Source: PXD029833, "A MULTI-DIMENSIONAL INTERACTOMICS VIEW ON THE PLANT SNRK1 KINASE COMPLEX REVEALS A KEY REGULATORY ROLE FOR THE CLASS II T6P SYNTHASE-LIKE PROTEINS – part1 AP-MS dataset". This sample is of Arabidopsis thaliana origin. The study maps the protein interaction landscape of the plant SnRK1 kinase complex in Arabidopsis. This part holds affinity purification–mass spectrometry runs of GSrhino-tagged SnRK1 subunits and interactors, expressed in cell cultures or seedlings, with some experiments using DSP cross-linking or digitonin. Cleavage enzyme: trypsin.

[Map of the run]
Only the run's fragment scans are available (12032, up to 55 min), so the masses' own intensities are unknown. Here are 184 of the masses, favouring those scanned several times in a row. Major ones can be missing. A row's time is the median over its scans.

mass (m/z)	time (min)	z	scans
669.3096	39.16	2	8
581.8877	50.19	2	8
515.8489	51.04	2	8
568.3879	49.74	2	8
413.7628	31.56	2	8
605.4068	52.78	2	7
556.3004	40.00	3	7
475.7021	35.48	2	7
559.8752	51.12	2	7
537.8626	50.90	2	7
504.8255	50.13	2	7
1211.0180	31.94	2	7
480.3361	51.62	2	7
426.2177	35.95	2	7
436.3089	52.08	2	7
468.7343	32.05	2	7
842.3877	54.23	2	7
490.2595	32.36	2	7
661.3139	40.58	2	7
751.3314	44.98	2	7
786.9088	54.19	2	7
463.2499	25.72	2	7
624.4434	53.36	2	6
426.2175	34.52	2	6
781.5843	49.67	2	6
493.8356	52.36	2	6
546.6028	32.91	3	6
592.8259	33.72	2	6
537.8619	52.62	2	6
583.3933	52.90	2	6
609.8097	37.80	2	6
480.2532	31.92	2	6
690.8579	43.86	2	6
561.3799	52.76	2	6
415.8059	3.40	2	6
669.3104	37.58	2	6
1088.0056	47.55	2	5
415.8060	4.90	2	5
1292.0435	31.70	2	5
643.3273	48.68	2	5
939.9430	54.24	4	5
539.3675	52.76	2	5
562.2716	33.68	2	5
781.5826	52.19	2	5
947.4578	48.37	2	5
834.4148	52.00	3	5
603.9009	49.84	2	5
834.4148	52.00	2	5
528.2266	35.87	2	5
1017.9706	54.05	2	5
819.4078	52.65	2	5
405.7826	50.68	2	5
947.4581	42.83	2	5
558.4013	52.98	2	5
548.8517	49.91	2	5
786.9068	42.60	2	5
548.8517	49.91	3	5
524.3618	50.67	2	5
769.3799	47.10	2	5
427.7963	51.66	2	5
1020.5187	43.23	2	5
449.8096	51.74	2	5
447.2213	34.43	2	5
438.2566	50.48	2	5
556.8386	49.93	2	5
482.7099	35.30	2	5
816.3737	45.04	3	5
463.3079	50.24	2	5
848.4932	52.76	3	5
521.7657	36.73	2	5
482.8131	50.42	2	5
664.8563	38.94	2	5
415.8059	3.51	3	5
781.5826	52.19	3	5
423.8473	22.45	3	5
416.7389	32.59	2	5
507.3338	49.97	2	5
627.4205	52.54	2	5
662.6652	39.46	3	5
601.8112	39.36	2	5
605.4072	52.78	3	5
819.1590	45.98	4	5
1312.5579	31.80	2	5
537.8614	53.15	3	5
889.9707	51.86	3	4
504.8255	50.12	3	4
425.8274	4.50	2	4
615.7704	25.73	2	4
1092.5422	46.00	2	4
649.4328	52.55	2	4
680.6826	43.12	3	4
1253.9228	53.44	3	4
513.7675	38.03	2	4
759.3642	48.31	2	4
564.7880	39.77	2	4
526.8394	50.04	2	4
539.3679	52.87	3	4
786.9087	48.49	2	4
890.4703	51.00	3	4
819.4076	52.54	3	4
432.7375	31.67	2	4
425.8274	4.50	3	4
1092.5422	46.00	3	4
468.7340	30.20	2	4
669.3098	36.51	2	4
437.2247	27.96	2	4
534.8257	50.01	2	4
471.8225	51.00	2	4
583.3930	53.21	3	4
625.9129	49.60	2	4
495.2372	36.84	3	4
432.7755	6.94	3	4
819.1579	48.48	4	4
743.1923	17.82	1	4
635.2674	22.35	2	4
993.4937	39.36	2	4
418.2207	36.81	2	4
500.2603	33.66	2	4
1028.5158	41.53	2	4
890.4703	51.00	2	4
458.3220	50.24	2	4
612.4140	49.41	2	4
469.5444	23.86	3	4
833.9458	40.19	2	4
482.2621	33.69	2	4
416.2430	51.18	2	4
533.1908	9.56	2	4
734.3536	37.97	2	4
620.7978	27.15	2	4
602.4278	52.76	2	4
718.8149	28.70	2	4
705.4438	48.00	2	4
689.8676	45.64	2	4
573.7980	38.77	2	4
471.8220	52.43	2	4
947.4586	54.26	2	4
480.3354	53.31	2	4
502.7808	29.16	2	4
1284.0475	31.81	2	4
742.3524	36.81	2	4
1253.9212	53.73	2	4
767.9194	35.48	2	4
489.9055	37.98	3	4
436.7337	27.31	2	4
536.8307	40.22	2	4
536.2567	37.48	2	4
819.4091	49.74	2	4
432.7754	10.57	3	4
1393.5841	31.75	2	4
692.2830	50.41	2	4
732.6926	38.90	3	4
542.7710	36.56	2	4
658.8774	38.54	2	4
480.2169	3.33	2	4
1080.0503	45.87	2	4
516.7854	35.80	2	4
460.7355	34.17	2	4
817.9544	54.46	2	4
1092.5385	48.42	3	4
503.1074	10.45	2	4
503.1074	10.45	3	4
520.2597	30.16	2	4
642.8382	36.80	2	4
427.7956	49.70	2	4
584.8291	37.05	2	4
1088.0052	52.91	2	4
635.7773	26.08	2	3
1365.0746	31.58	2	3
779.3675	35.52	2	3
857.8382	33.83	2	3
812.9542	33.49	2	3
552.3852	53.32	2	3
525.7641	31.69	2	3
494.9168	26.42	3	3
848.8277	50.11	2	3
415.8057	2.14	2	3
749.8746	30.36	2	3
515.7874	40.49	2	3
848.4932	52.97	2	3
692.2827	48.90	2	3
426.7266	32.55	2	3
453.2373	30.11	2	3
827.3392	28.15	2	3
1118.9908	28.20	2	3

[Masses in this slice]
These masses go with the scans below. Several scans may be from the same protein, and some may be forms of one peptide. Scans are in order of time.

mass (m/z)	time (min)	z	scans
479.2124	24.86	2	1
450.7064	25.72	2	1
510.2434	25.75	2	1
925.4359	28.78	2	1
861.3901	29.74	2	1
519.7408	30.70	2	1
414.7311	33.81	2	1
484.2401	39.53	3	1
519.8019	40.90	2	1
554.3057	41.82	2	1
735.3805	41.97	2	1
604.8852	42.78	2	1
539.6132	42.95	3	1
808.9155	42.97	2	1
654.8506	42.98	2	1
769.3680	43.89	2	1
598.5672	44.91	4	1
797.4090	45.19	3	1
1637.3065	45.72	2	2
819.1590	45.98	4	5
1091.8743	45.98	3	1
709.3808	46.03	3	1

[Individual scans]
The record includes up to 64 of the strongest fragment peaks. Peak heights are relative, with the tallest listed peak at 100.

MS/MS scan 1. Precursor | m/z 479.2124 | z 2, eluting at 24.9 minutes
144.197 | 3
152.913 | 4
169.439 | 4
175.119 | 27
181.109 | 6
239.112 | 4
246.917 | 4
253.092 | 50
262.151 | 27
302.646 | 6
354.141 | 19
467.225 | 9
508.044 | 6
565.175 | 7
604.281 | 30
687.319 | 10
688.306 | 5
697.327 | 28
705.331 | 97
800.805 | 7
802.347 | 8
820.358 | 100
Fragment annotation:
y1 +R 175.119
y3 +YE 467.225
y4 +H 604.281
y4^2+ 302.646
y5 +T 705.331
y6 +D 820.358
b2 +HD 253.092
b3 +T 354.141
y5-H2O 687.319
y5-NH3 688.306
y6-H2O 802.347
internal TH 239.112
Top candidate: HDTHYER, near certain

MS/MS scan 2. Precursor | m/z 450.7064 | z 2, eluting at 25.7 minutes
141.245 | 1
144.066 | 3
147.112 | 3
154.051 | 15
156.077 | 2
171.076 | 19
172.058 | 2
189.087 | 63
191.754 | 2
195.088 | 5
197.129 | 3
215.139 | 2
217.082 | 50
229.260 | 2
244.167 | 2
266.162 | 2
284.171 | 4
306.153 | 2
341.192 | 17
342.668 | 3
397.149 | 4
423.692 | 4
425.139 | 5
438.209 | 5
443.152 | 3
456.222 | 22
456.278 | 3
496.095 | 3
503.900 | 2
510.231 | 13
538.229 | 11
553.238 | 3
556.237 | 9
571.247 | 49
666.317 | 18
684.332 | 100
Fragment annotation:
y1 +K 147.112
y2 +H 284.171
y3 +G 341.192
y4 +D 456.222
y5 +D 571.247
y6 +L 684.332
y6^2+ 342.668
b2 +SE 217.082
y2-H2O 266.162
y4-H2O 438.209
y5-H2O 553.238
y6-H2O 666.317
a2 189.087
internal GH 195.088
internal DDGH 425.139
Top candidate: SELDDGHK, near certain

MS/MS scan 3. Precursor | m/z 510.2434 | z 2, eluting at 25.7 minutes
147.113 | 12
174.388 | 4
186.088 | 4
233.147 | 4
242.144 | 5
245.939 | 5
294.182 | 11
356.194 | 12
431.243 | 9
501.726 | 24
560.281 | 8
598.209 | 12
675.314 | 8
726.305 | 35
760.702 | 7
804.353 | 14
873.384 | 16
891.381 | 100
Fragment annotation:
y1 +K 147.113
y2 +F 294.182
y3 +H 431.243
y4 +E 560.281
y5 +D 675.314
y6 +E 804.353
y7 +S 891.381
b6 726.305
b7 +F 873.384
parent-NH3^2+ 501.726
Top candidate: KSEDEHFK, near certain

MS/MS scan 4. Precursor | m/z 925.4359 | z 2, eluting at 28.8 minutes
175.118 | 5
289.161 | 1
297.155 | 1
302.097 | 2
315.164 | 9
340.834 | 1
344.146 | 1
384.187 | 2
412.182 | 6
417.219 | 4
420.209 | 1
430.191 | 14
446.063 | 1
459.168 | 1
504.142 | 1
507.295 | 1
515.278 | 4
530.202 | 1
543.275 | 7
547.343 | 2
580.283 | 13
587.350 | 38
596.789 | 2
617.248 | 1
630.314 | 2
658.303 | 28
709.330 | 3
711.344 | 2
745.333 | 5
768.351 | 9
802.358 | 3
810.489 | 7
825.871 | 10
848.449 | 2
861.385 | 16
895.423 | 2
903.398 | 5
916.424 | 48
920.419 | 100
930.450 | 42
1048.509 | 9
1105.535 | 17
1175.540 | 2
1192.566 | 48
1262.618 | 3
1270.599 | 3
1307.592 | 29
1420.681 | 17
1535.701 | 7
Fragment annotation:
y1 +R 175.118
y2 +N 289.161
y3 +Q 417.219
y4 +Y 580.283
y5 +E 709.330
y7 +PN 920.419
y8 +K 1048.509
y9 +G 1105.535
y10 +S 1192.566
y10^2+ 596.789
y11 +D 1307.592
y12 +L 1420.681
y13 +D 1535.701
y13^2+ 768.351
y14^2+ +D 825.871
y15^2+ +A 861.385
b3 +KAD 315.164
b4 +D 430.191
b5 +L 543.275
b6 +D 658.303
b7 +S 745.333
b8 +G 802.358
b9 +K 930.450
b12 +PNE 1270.599
y7-NH3 903.398
y10-NH3 1175.540
b3-H2O 297.155
b4-H2O 412.182
a5 515.278
parent-H2O^2+ 916.424
internal ADD 302.097
internal DDL 344.146
internal DDLD 459.168
Top candidate: KADDLDSGKPNEYQNR, near certain

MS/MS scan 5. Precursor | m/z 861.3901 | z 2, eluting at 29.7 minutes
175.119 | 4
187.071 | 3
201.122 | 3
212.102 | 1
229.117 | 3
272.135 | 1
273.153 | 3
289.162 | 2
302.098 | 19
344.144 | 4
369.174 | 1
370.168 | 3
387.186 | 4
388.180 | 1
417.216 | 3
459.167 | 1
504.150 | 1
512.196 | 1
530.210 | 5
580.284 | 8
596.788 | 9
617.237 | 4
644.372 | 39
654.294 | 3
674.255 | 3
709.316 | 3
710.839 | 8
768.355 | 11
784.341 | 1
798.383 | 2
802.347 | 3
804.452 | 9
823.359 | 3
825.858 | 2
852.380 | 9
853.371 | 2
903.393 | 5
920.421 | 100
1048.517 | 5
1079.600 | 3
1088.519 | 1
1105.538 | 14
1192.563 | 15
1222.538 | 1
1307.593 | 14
Against scan 4, this peptide measures about 128.09 Da lighter. Shared peaks include that scan's y7, y8, y9, y10, y10^2+, y11, y13^2+ and y14^2+. Moved by the same mass: that scan's b3 to 187.071 (b2 here), b4 to 302.098 (b3 here), b6 to 530.210 (b5 here), b7 to 617.237 (b6 here), b8 to 674.255 (b7 here).
Fragment annotation:
y1 +R 175.119
y2 +N 289.162
y3 +Q 417.216
y4 +Y 580.284
y5 +E 709.316
y6 +N 823.359
y7 +P 920.421
y8 +K 1048.517
y9 +G 1105.538
y10 +S 1192.563
y10^2+ 596.788
y11 +D 1307.593
y11^2+ 654.294
y12^2+ +L 710.839
y13^2+ +D 768.355
y14^2+ +D 825.858
b2 +AD 187.071
b3 +D 302.098
b5 +LD 530.210
b6 +S 617.237
b7 +G 674.255
b8 +K 802.347
y2-NH3 272.135
y7-NH3 903.393
y9-NH3 1088.519
b5-H2O 512.196
b8-H2O 784.341
parent-H2O^2+ 852.380
internal DL-CO 201.122
internal PN 212.102
internal DL 229.117
internal SGK 273.153
internal DDL 344.144
internal DSGK 388.180
internal DDLD 459.167
Top candidate: ADDLDSGKPNEYQNR, near certain

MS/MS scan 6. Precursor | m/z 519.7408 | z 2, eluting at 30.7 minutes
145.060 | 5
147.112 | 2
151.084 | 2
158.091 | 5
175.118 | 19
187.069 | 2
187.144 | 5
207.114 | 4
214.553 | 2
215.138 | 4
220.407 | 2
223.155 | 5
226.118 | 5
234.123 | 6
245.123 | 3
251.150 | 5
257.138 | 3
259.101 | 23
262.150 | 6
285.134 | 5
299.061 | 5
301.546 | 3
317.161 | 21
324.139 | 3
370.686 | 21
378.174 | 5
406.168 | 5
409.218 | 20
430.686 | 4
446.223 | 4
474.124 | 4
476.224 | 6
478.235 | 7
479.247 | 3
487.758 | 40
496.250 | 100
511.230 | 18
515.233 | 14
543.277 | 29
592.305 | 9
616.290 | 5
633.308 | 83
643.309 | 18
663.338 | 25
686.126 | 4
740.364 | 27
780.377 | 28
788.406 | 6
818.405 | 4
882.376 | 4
Fragment annotation:
y1 +R 175.118
y2 +S 262.150
y3 +F 409.218
y4 +S 496.250
y5 +H 633.308
y5^2+ 317.161
y6 +F 780.377
y8^2+ +GN 476.224
b2 +SG 145.060
b3 +N 259.101
b4 +F 406.168
y1-NH3 158.091
y2-NH3 245.123
y4-H2O 478.235
a4 378.174
parent-NH3^2+ 511.230
internal FH-CO 257.138
internal FH 285.134
Top candidate: SGNFHSFSR, near certain

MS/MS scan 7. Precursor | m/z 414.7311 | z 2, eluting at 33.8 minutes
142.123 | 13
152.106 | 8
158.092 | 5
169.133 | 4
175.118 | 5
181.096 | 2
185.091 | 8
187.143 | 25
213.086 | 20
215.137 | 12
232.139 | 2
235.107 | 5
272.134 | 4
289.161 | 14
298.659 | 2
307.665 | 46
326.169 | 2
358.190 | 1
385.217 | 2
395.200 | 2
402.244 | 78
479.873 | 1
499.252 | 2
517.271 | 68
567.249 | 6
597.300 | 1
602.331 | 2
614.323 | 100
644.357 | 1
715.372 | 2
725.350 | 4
Fragment annotation:
y1 +R 175.118
y2 +G 232.139
y3 +G 289.161
y4 +L 402.244
y5 +D 517.271
y6 +P 614.323
y6^2+ 307.665
y7 +T 715.372
y7^2+ 358.190
b2 +LT 215.137
y1-NH3 158.092
y3-NH3 272.134
y4-NH3 385.217
y6-NH3 597.300
y6-H2O^2+ 298.659
a2 187.143
internal PD-CO 185.091
internal PD 213.086
internal PDL 326.169
Top candidate: LTPDLGGR, near certain

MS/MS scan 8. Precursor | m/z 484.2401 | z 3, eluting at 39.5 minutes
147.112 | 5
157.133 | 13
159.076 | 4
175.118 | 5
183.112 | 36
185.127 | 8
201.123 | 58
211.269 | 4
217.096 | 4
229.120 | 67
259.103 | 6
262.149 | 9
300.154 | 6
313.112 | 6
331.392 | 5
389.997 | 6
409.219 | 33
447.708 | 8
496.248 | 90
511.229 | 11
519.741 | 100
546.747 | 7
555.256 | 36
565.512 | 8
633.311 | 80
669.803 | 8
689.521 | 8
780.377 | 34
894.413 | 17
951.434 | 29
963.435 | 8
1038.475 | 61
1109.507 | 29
Against scan 6, this peptide measures about 412.23 Da heavier. The peaks in common include scan 6's y1, y2, y3, y4, y5 and y6.
Fragment annotation:
y1 +R 175.118
y2 +S 262.149
y3 +F 409.219
y4 +S 496.248
y5 +H 633.311
y6 +F 780.377
y7 +N 894.413
y7^2+ 447.708
y8 +G 951.434
y9 +S 1038.475
y9^2+ 519.741
y10 +A 1109.507
y10^2+ 555.256
b2 +LD 229.120
y9-NH3^2+ 511.229
y10-NH3^2+ 546.747
a2 201.123
internal LA-CO 157.133
internal AS 159.076
internal LA 185.127
internal SGN 259.103
internal DLA 300.154
Top candidate: LDLASGNFHSFSR, near certain

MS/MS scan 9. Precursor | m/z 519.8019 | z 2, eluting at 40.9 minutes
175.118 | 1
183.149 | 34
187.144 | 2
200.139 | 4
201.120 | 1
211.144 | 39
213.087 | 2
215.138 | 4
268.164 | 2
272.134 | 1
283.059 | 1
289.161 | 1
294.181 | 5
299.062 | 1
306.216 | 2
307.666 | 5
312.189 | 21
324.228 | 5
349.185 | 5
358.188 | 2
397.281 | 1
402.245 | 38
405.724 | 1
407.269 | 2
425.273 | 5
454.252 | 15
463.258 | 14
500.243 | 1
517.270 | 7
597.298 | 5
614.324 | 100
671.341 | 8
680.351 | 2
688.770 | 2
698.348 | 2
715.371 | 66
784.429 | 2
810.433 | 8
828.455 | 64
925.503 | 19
Relative to scan 7, the neutral mass is about 210.14 Da heavier. Shared peaks include scan 7's y1, y3, y4, y5, y6, y6^2+, y7 and y7^2+. Moved by the same mass: that scan's b2 to 425.273 (b4 here).
Fragment annotation:
y1 +R 175.118
y3 +GG 289.161
y4 +L 402.245
y5 +D 517.270
y6 +P 614.324
y6^2+ 307.666
y7 +T 715.371
y7^2+ 358.188
y8 +L 828.455
y9 +P 925.503
y9^2+ 463.258
b2 +LP 211.144
b3 +L 324.228
b4 +T 425.273
y3-NH3 272.134
y5-NH3 500.243
y6-NH3 597.298
y7-NH3 698.348
y7-H2O^2+ 349.185
y8-H2O^2+ 405.724
y9-H2O^2+ 454.252
b3-H2O 306.216
a2 183.149
a4 397.281
internal LT-CO 187.144
internal PD 213.087
internal LT 215.138
internal PLT-H2O 294.181
internal PLT 312.189
Top candidate: LPLTPDLGGR, near certain

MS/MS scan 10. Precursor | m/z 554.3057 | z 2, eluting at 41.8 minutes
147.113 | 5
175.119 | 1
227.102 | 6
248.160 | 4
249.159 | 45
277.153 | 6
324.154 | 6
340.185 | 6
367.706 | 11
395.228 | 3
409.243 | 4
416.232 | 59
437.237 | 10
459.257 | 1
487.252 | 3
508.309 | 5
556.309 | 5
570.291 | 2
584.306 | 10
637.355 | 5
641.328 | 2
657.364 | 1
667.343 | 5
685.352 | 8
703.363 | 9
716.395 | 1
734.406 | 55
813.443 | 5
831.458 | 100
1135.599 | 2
Fragment annotation:
y1 +K 147.113
y2 +T 248.160
y3 +F 395.228
y4 +L 508.309
y5 +E 637.355
y6 +P 734.406
y6^2+ 367.706
y7 +P 831.458
y7^2+ 416.232
b2 +YI 277.153
y6-H2O 716.395
y7-H2O 813.443
a2 249.159
internal PE 227.102
internal PPE 324.154
internal PEL 340.185
internal IPPE 437.237
internal PELF 487.252
internal PPELF 584.306
internal PPELFT 685.352
Top candidate: YIPPELFTK, near certain

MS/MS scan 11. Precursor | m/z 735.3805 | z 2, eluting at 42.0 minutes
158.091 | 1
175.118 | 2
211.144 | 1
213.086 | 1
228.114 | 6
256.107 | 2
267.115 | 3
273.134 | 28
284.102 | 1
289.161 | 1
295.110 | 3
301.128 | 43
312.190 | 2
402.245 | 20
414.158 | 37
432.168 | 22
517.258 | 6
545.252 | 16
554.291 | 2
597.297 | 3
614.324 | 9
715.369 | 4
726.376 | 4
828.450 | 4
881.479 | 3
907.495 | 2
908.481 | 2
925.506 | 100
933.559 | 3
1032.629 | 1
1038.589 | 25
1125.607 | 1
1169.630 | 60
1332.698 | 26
Relative to scan 9, this peptide measures about 431.16 Da heavier. Recurring here: that scan's y1, y3, y4, y6, y7, y8 and y9.
Fragment annotation:
y1 +R 175.118
y3 +GG 289.161
y4 +L 402.245
y6 +PD 614.324
y7 +T 715.369
y8 +L 828.450
y9 +P 925.506
y10 +L 1038.589
y11 +M 1169.630
y12 +Y 1332.698
b2 +HY 301.128
b3 +M 432.168
b4 +L 545.252
y1-NH3 158.091
y6-NH3 597.297
y9-H2O 907.495
y9-NH3 908.481
b3-H2O 414.158
a2 273.134
a4 517.258
parent-H2O^2+ 726.376
internal LP 211.144
internal PD 213.086
internal YM-CO 267.115
internal YM 295.110
internal PLT 312.190
Top candidate: HYMLPLTPDLGGR, near certain

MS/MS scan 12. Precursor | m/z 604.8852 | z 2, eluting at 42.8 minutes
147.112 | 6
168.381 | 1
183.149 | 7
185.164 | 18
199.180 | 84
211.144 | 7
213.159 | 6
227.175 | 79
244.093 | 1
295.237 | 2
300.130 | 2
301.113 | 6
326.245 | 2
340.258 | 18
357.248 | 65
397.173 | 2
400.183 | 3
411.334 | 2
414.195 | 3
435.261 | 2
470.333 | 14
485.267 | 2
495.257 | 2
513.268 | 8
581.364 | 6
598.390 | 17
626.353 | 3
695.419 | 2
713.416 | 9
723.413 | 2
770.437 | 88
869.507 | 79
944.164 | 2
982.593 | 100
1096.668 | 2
Fragment annotation:
y1 +K 147.112
y3 +PI 357.248
y4 +L 470.333
y5 +Q 598.390
y6 +N(deam) 713.416
y7 +G 770.437
y8 +V 869.507
y8^2+ 435.261
y9 +I 982.593
b2 +II 227.175
b3 +I 340.258
y5-NH3 581.364
a2 199.180
internal LP-CO 183.149
internal IV-CO 185.164
internal LP 211.144
internal IV 213.159
internal N(deam)Q 244.093
internal GN(deam)Q 301.113
internal IIV 326.245
internal VGN(deam)Q 400.183
internal GN(deam)QL 414.195
Top candidate: IIIVGN(deam)QLPIK, near certain

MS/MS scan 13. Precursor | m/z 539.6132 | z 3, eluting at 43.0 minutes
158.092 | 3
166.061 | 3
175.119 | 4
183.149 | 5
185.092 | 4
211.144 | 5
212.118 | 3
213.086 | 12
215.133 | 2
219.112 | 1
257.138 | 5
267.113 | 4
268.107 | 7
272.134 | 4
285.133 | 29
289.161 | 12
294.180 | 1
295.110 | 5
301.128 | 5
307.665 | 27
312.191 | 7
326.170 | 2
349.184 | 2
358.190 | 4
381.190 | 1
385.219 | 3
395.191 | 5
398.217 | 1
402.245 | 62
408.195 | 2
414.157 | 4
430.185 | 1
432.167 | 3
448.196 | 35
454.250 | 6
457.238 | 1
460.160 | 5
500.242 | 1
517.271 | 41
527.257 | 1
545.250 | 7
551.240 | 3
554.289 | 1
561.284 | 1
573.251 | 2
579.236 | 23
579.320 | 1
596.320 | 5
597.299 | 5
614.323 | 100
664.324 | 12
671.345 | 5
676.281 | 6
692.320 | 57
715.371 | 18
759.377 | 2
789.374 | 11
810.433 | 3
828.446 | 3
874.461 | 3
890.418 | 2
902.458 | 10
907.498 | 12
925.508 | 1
Against scan 11, this peptide measures about 147.07 Da heavier. Recurring here: scan 11's y1, y3, y4, y6, y7, y8 and y9. Moved by the same mass: that scan's b2 to 448.196 (b3 here), b3 to 579.236 (b4 here), b4 to 692.320 (b5 here).
Fragment annotation:
y1 +R 175.119
y3 +GG 289.161
y4 +L 402.245
y5 +D 517.271
y6 +P 614.323
y6^2+ 307.665
y7 +T 715.371
y7^2+ 358.190
y8 +L 828.446
y9 +P 925.508
b2 +FH 285.133
b3 +Y 448.196
b4 +M 579.236
b5 +L 692.320
b6 +P 789.374
b6^2+ 395.191
b7 +L 902.458
y1-NH3 158.092
y3-NH3 272.134
y4-NH3 385.219
y5-NH3 500.242
y6-NH3 597.299
y7-H2O^2+ 349.184
y9-H2O 907.498
y9-H2O^2+ 454.250
b3-H2O 430.185
a2 257.138
a4 551.240
a5 664.324
a7 874.461
internal LP-CO 183.149
internal PD-CO 185.092
internal LP 211.144
internal PD 213.086
internal YM-CO 267.113
internal PLT-H2O 294.180
internal YM 295.110
internal HY 301.128
internal PLT 312.191
internal PDL 326.170
internal YML 408.195
internal HYM 432.167
internal HYML 545.250
Top candidate: FHYMLPLTPDLGGR, near certain

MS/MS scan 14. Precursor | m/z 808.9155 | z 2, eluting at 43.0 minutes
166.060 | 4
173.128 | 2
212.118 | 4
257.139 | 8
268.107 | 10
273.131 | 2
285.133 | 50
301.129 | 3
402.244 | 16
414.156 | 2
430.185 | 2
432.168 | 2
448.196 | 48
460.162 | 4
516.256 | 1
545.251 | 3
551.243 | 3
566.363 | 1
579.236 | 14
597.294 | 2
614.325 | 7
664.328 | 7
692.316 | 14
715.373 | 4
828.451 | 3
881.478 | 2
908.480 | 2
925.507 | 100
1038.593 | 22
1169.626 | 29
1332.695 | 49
The same neutral mass as scan 13, at another charge and at about the same time. Shared peaks include that scan's b3, b4, b5, y4, y6, y7, y8 and y9.
Fragment annotation:
y4 402.244
y6 +PD 614.325
y7 +T 715.373
y8 +L 828.451
y9 +P 925.507
y10 +L 1038.593
y11 +M 1169.626
y12 +Y 1332.695
b2 +FH 285.133
b3 +Y 448.196
b4 +M 579.236
b5 +L 692.316
y6-NH3 597.294
y9-NH3 908.480
b3-H2O 430.185
a2 257.139
a4 551.243
a5 664.328
internal HY 301.129
internal HYM 432.168
internal HYML 545.251
Top candidate: FHYMLPLTPDLGGR, near certain

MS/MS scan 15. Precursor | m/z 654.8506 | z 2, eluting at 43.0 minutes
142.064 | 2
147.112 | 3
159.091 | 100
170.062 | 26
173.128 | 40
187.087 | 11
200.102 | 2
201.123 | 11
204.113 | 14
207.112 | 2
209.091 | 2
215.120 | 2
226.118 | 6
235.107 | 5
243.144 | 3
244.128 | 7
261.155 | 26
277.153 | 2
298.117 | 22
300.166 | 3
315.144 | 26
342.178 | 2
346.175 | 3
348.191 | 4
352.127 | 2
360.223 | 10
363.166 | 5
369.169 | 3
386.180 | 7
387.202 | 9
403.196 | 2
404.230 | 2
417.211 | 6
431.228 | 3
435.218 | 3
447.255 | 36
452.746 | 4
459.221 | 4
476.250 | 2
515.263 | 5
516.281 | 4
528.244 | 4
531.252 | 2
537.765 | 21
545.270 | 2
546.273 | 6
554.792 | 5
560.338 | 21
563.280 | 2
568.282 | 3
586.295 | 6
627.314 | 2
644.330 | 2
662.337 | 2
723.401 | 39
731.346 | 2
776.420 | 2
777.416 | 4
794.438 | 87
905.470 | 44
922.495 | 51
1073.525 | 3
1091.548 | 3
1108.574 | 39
Fragment annotation:
y1 +K 147.112
y2 +N 261.155
y3 +V 360.223
y4 +S 447.255
y5 +L 560.338
y6 +Y 723.401
y7 +A 794.438
y8 +Q 922.495
y9 +W 1108.574
y9^2+ 554.792
b2 +SL 201.123
b3 +W 387.202
b4 +Q 515.263
b5 +A 586.295
y2-H2O 243.144
y2-NH3 244.128
y7-H2O 776.420
y7-NH3 777.416
y8-NH3 905.470
y8-H2O^2+ 452.746
y9-NH3 1091.548
y9-NH3^2+ 546.273
b5-H2O 568.282
b6-H2O 731.346
a2 173.128
internal QA 200.102
internal AY-CO 207.112
internal AY 235.107
internal YL 277.153
internal WQ 315.144
internal AYL 348.191
internal QAY 363.166
internal WQA 386.180
internal QAYL 476.250
imm(W) 159.091
Top candidate: SLWQAYLSVNK, near certain

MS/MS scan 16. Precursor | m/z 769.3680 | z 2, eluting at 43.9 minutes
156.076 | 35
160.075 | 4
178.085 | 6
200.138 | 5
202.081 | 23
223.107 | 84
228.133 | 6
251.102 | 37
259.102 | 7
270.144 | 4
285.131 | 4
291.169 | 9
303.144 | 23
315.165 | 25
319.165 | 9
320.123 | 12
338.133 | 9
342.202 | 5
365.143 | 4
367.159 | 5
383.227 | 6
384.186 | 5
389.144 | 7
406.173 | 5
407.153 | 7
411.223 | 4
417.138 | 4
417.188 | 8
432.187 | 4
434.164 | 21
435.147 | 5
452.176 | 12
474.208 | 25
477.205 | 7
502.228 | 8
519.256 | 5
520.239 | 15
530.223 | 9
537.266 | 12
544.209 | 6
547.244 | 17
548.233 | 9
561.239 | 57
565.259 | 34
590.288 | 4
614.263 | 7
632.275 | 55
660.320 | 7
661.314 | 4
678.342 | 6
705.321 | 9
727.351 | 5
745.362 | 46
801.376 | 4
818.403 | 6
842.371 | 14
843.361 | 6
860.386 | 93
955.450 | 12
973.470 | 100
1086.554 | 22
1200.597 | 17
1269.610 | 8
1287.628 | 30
Fragment annotation:
y1 +H 156.076
y2 +F 303.144
y3 +N 417.188
y4 +G 474.208
y5 +S 561.239
y6 +A 632.275
y7 +L 745.362
y8 +D 860.386
y9 +L 973.470
y10 +L 1086.554
y11 +N 1200.597
y12 +S 1287.628
b2 +SY 251.102
b3 +S 338.133
b4 +N 452.176
b5 +L 565.259
b6 +L 678.342
y2-H2O 285.131
y5-NH3 544.209
y6-H2O 614.263
y7-H2O 727.351
y8-H2O 842.371
y8-NH3 843.361
y12-H2O 1269.610
b3-H2O 320.123
b4-H2O 434.164
b4-NH3 435.147
b5-H2O 547.244
b5-NH3 548.233
b6-NH3 661.314
a2 223.107
a5 537.266
internal NL-CO 200.138
internal SN 202.081
internal NL 228.133
internal SGN 259.102
internal SNL 315.165
internal LLD 342.202
internal YSN 365.143
internal SGNF 406.173
Top candidate: SYSNLLDLASGNFH, near certain

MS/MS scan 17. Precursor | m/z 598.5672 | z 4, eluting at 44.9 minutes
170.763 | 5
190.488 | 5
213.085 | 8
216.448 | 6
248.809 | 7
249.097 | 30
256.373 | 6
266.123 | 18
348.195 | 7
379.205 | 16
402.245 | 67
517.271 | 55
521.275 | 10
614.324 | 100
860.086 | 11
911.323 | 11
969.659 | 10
Compared with scan 13, the neutral mass is about 774.42 Da heavier. Recurring here: scan 13's y4, y5 and y6.
Fragment annotation:
y4 402.245
y5 +D 517.271
y6 +P 614.324
b2 +QH 266.123
b3 +L 379.205
b2-NH3 249.097
b8-H2O^2+ 521.275
internal PD 213.085
Top candidate: QHLWPLFHYMLPLTPDLGGR, very likely

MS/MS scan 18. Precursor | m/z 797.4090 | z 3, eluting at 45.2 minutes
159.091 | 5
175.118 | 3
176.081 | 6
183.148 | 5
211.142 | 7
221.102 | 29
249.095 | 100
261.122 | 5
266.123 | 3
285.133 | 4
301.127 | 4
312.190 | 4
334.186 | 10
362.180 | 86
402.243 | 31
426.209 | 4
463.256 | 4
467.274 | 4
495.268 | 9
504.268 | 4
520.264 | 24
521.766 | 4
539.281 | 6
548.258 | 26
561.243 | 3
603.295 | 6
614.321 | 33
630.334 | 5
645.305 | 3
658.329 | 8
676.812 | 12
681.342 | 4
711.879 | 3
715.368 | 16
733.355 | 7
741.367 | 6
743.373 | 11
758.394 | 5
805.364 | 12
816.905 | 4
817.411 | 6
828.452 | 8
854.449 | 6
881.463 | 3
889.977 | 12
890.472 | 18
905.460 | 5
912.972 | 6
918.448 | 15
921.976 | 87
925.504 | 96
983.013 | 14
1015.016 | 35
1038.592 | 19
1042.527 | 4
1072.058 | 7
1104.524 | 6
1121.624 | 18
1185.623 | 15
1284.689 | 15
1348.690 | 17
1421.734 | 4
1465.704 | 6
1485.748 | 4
Relative to scan 13, this peptide measures about 773.39 Da heavier. Shared peaks include scan 13's y1, y4, y6, y7, y8 and y9. Moved by the same mass: scan 13's b5 to 1465.704 (b11 here).
Fragment annotation:
y1 +R 175.118
y4 +LGG 402.243
y6 +PD 614.321
y7 +T 715.368
y8 +L 828.452
y9 +P 925.504
y9^2+ 463.256
y10 +L 1038.592
y11 +M(ox) 1185.623
y12 +Y 1348.690
y13 +H 1485.748
y13^2+ 743.373
y14^2+ +F 816.905
y16^2+ +PL 921.976
y17^2+ +W 1015.016
b2 +(pyro)-QH 249.095
b3 +L 362.180
b4 +W 548.258
b5 +P 645.305
b6 +L 758.394
b7 +F 905.460
b8 +H 1042.527
b8^2+ 521.766
b9^2+ +Y 603.295
b10^2+ +M(ox) 676.812
b11 +L 1465.704
b11^2+ 733.355
y11-CH4SO 1121.624
y12-CH4SO 1284.689
y16-CH4SO^2+ 889.977
y16-H2O^2+ 912.972
y17-CH4SO^2+ 983.013
b4-NH3^2+ 266.123
b6-NH3 741.367
a2 221.102
a3 334.186
a4 520.264
internal PL-CO 183.148
internal PL 211.142
internal FH 285.133
internal HY 301.127
internal PLT 312.190
internal PLFH 495.268
internal HYM(ox)L 561.243
internal PLFHY 658.329
internal PLFHYM(ox) 805.364
imm(W) 159.091
y14^2+ iso1 817.411
y16-CH4SO^2+ iso1 890.472
Top candidate: (pyro)-QHLWPLFHYM(ox)LPLTPDLGGR, near certain

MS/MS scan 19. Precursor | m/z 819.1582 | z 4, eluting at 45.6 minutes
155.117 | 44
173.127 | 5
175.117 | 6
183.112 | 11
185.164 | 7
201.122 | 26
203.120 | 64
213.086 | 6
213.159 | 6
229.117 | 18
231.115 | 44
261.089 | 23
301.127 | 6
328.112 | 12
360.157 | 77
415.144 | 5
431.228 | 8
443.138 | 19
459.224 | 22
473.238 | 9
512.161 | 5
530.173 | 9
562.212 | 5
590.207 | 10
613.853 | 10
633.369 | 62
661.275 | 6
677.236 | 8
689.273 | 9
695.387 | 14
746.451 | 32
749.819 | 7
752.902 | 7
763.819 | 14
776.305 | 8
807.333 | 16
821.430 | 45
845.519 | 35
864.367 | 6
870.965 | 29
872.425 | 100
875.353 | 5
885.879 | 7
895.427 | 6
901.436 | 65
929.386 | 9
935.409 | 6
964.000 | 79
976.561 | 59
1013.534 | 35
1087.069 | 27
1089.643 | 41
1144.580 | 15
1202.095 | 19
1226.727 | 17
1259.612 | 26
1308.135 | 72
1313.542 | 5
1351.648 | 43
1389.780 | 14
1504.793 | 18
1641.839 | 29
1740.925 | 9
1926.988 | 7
Fragment annotation:
y1 +R 175.117
y5 633.369
y6 +L 746.451
y7 +V 845.519
y8 +M 976.561
y9 +L 1089.643
y10^2+ +H 613.853
y11^2+ +Y 695.387
y12 +D 1504.793
y12^2+ 752.902
y13 +H 1641.839
y13^2+ 821.430
y14 +V 1740.925
y14^2+ 870.965
y15 +W 1926.988
y15^2+ 964.000
y16^2+ +V 1013.534
y17^2+ +F 1087.069
y18^2+ +D 1144.580
y19^2+ +D 1202.095
y20^2+ +D 1259.612
y21^2+ +P 1308.135
y21^3+ 872.425
y22^2+ +S 1351.648
y22^3+ 901.436
b2 +VM 231.115
b3 +E 360.157
b4 +V 459.224
a2 203.120
a4 431.228
internal IS-CO 173.127
internal IS-H2O 183.112
internal VI-CO 185.164
internal IS 201.122
internal PD 213.086
internal VI 213.159
internal EV 229.117
internal ME 261.089
internal YH 301.127
internal PDD 328.112
internal SPDD 415.144
internal PDDD 443.138
internal MEVI 473.238
internal PDDDF 590.207
internal PDDDFV 689.273
Top candidate: VMEVISPDDDFVWVHDYHLMVLPTFLR, near certain

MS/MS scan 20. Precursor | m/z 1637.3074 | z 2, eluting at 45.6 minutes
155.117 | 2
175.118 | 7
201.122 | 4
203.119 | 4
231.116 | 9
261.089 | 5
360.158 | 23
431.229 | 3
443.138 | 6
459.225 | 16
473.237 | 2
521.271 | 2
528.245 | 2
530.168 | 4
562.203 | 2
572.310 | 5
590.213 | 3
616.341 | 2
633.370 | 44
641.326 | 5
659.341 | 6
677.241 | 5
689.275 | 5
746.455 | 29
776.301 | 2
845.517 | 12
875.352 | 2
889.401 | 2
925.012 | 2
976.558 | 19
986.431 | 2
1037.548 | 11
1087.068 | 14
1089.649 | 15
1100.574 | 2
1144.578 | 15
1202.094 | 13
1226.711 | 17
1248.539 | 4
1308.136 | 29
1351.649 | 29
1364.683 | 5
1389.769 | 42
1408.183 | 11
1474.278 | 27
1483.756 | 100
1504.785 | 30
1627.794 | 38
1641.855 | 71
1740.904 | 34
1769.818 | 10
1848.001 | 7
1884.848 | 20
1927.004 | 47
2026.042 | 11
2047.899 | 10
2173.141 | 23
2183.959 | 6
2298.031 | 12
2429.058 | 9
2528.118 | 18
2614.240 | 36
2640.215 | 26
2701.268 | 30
The same neutral mass as scan 19, at another charge and at about the same time. The peaks in common include scan 19's y13, y14, y15, y17^2+, y18^2+, y19^2+, y21^2+ and y22^2+.
Fragment annotation:
y1 +R 175.118
y5 633.370
y6 +L 746.455
y7 +V 845.517
y8 +M 976.558
y9 +L 1089.649
y10 +H 1226.711
y11 +Y 1389.769
y12 +D 1504.785
y13 +H 1641.855
y14 +V 1740.904
y15 +W 1927.004
y16 +V 2026.042
y17 +F 2173.141
y17^2+ 1087.068
y18^2+ +D 1144.578
y19^2+ +D 1202.094
y21^2+ +PD 1308.136
y22^2+ +S 1351.649
y23^2+ +I 1408.183
b2 +VM 231.116
b3 +E 360.158
b4 +V 459.225
b5 +I 572.310
b6 +S 659.341
b9 +PDD 986.431
b11 +DF 1248.539
b15 1769.818
b16 +D 1884.848
b17 +Y 2047.899
b19 +HL 2298.031
b20 +M 2429.058
b21 +V 2528.118
y5-NH3 616.341
b6-H2O 641.326
a2 203.119
a4 431.229
internal IS 201.122
internal ME 261.089
internal PDDD 443.138
internal MEVI 473.237
internal PDDDFV 689.275
Top candidate: VMEVISPDDDFVWVHDYHLMVLPTFLR, near certain

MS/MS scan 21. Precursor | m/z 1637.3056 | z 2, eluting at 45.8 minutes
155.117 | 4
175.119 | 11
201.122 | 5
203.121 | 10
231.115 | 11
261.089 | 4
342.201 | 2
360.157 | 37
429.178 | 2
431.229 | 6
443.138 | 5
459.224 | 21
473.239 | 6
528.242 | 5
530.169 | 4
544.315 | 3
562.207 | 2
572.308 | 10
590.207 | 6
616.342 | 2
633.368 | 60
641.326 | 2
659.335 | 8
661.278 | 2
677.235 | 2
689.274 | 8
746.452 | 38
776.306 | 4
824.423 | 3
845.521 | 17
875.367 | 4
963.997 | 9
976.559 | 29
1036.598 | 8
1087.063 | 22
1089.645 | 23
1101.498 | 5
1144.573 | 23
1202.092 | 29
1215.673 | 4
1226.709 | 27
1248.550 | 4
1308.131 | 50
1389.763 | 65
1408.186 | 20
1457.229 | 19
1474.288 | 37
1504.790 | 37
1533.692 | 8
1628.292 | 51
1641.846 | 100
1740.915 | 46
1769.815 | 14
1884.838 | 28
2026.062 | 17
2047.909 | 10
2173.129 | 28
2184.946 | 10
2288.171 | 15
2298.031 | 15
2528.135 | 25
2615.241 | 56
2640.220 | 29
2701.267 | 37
Same precursor as scan 20 and at about the same time. Shared peaks include scan 20's y14, y16, y17, y17^2+, y18^2+, y19^2+, y21^2+ and y23^2+.
Fragment annotation:
y1 +R 175.119
y5 633.368
y6 +L 746.452
y7 +V 845.521
y8 +M 976.559
y9 +L 1089.645
y10 +H 1226.709
y11 +Y 1389.763
y12 +D 1504.790
y13 +H 1641.846
y14 +V 1740.915
y15^2+ +W 963.997
y16 +V 2026.062
y17 +F 2173.129
y17^2+ 1087.063
y18 +D 2288.171
y18^2+ 1144.573
y19^2+ +D 1202.092
y21 +PD 2615.241
y21^2+ 1308.131
y23^2+ +IS 1408.186
b2 +VM 231.115
b3 +E 360.157
b4 +V 459.224
b5 +I 572.308
b6 +S 659.335
b11 1248.550
b13 +VW 1533.692
b15 +VH 1769.815
b16 +D 1884.838
b17 +Y 2047.909
b18 +H 2184.946
b19 +L 2298.031
b21 +MV 2528.135
y5-NH3 616.342
b6-H2O 641.326
a2 203.121
a4 431.229
a5 544.315
parent-H2O^2+ 1628.292
internal IS 201.122
internal ME 261.089
internal EVI 342.201
internal PDDD 443.138
internal MEVI 473.239
internal PDDDF 590.207
internal PDDDFV 689.274
Top candidate: VMEVISPDDDFVWVHDYHLMVLPTFLR, near certain

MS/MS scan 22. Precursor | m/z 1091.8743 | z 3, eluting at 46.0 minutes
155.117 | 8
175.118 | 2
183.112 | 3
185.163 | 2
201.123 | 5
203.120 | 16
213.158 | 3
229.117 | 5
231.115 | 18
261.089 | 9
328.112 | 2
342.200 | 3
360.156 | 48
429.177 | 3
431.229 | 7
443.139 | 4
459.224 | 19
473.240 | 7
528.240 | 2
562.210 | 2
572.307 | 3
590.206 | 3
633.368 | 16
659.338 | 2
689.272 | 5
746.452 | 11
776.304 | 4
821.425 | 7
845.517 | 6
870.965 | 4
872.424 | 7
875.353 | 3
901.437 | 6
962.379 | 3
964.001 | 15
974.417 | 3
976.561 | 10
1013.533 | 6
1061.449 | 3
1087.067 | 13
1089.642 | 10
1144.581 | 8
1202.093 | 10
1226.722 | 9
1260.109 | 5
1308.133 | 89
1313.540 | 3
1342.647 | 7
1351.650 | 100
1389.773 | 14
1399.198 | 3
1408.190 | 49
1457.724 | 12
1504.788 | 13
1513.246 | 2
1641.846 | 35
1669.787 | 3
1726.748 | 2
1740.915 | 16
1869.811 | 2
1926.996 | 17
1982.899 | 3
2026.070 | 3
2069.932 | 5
The same neutral mass as scan 20, in a different charge state and at about the same time. Recurring here: that scan's y15, y16, y17^2+, y18^2+, y19^2+, y21^2+, y22^2+ and y23^2+.
Fragment annotation:
y1 +R 175.118
y5 633.368
y6 +L 746.452
y7 +V 845.517
y8 +M 976.561
y9 +L 1089.642
y11 +YH 1389.773
y12 +D 1504.788
y13 +H 1641.846
y13^2+ 821.425
y14 +V 1740.915
y14^2+ 870.965
y15 +W 1926.996
y15^2+ 964.001
y16 +V 2026.070
y16^2+ 1013.533
y17^2+ +F 1087.067
y18^2+ +D 1144.581
y19^2+ +D 1202.093
y21^2+ +PD 1308.133
y22^2+ +S 1351.650
y23^2+ +I 1408.190
y24^2+ +V 1457.724
b2 +VM 231.115
b3 +E 360.156
b4 +V 459.224
b5 +I 572.307
b6 +S 659.338
y22-H2O^2+ 1342.647
y25-H2O^2+ 1513.246
a2 203.120
a4 431.229
internal IS-H2O 183.112
internal VI-CO 185.163
internal IS 201.123
internal VI 213.158
internal EV 229.117
internal ME 261.089
internal PDD 328.112
internal EVI 342.200
internal PDDD 443.139
internal MEVI 473.240
internal PDDDF 590.206
internal PDDDFV 689.272
Top candidate: VMEVISPDDDFVWVHDYHLMVLPTFLR, near certain

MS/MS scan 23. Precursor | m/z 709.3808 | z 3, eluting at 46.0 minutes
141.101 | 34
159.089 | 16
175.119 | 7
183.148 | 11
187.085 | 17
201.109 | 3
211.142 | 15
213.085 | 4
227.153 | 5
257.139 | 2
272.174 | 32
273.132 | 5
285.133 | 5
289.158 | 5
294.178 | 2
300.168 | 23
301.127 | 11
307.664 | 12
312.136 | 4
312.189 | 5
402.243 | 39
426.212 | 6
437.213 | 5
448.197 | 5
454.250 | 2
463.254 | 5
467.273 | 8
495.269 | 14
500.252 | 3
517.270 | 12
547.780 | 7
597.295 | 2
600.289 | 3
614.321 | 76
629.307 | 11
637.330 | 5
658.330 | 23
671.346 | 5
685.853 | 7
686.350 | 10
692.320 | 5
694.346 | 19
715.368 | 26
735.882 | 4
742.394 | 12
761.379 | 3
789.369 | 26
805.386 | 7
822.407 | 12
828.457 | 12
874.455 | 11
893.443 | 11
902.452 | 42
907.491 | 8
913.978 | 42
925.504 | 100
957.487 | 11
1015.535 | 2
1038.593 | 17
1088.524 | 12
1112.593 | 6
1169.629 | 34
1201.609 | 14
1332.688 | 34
Compared with scan 17, this peptide measures about 265.12 Da lighter. The peaks in common include that scan's y4, y5 and y6.
Fragment annotation:
y1 +R 175.119
y3 +GG 289.158
y4 +L 402.243
y5 +D 517.270
y6 +P 614.321
y6^2+ 307.664
y7 +T 715.368
y8 +L 828.457
y9 +P 925.504
y9^2+ 463.254
y10 +L 1038.593
y11 +M 1169.629
y12 +Y 1332.688
y16^2+ 913.978
b2 +LW 300.168
b7 957.487
b8 +M 1088.524
b9 +L 1201.609
y6-NH3 597.295
y9-H2O 907.491
y9-H2O^2+ 454.250
y12-NH3^2+ 658.330
a2 272.174
internal PL-CO 183.148
internal PL 211.142
internal PD 213.085
internal FH-CO 257.139
internal HY-CO 273.132
internal FH 285.133
internal PLT-H2O 294.178
internal HY 301.127
internal PLT 312.189
internal FHY 448.197
internal PLFH 495.269
internal PLFHYM 789.369
imm(W) 159.089
Top candidate: LWPLFHYMLPLTPDLGGR, near certain

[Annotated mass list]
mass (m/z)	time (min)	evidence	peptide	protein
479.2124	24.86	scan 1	HDTHYER	CBF1-interacting co-repressor CIR N-terminal domain-containing protein (A0A654F1U4)
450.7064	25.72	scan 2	SELDDGHK	CBF1-interacting co-repressor CIR N-terminal domain-containing protein (A0A654F1U4)
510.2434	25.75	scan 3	KSEDEHFK	At1g30680 (or a close relative)
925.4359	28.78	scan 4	KADDLDSGKPNEYQNR	CBF1-interacting co-repressor CIR N-terminal domain-containing protein (A0A654F1U4)
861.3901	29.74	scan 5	ADDLDSGKPNEYQNR	CBF1-interacting co-repressor CIR N-terminal domain-containing protein (A0A654F1U4)
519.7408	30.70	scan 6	SGNFHSFSR	TPS5
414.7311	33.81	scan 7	LTPDLGGR	TPS5
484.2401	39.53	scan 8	LDLASGNFHSFSR	TPS5
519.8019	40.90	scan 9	LPLTPDLGGR	TPS5
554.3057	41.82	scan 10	YIPPELFTK	TPS5
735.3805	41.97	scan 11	HYMLPLTPDLGGR	TPS5
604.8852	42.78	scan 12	IIIVGN(deam)QLPIK	TPS5
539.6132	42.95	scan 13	FHYMLPLTPDLGGR	TPS5
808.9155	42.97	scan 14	FHYMLPLTPDLGGR	TPS5
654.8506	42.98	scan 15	SLWQAYLSVNK	TPS5
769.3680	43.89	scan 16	SYSNLLDLASGNFH	TPS5
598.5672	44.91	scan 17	QHLWPLFHYMLPLTPDLGGR	TPS5
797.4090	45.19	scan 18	(pyro)-QHLWPLFHYM(ox)LPLTPDLGGR	TPS5
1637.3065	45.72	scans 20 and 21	VMEVISPDDDFVWVHDYHLMVLPTFLR	TPS5
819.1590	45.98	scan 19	VMEVISPDDDFVWVHDYHLMVLPTFLR	TPS5
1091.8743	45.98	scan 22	VMEVISPDDDFVWVHDYHLMVLPTFLR	TPS5
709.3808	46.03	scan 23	LWPLFHYMLPLTPDLGGR	TPS5

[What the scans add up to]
- Scans 1, 2, 4 and 5: 4 peptides of CBF1-interacting co-repressor CIR N-terminal domain-containing protein (AN1_LOCUS10939, A0A654F1U4). These scans cover residues 255-262, 267-273 and 378-393 of its 493 residues.
- Scans 6, 7, 8, 9, 10, 11, 12, 13, 14, 15, 16, 17, 18, 19, 20, 21, 22 and 23: 13 peptides of Alpha,alpha-trehalose-phosphate synthase [UDP-forming] 5 (TPS5, O23617). These scans cover residues 5-22, 62-72, 136-144, 152-171, 175-185 and 191-217 of its 862 residues.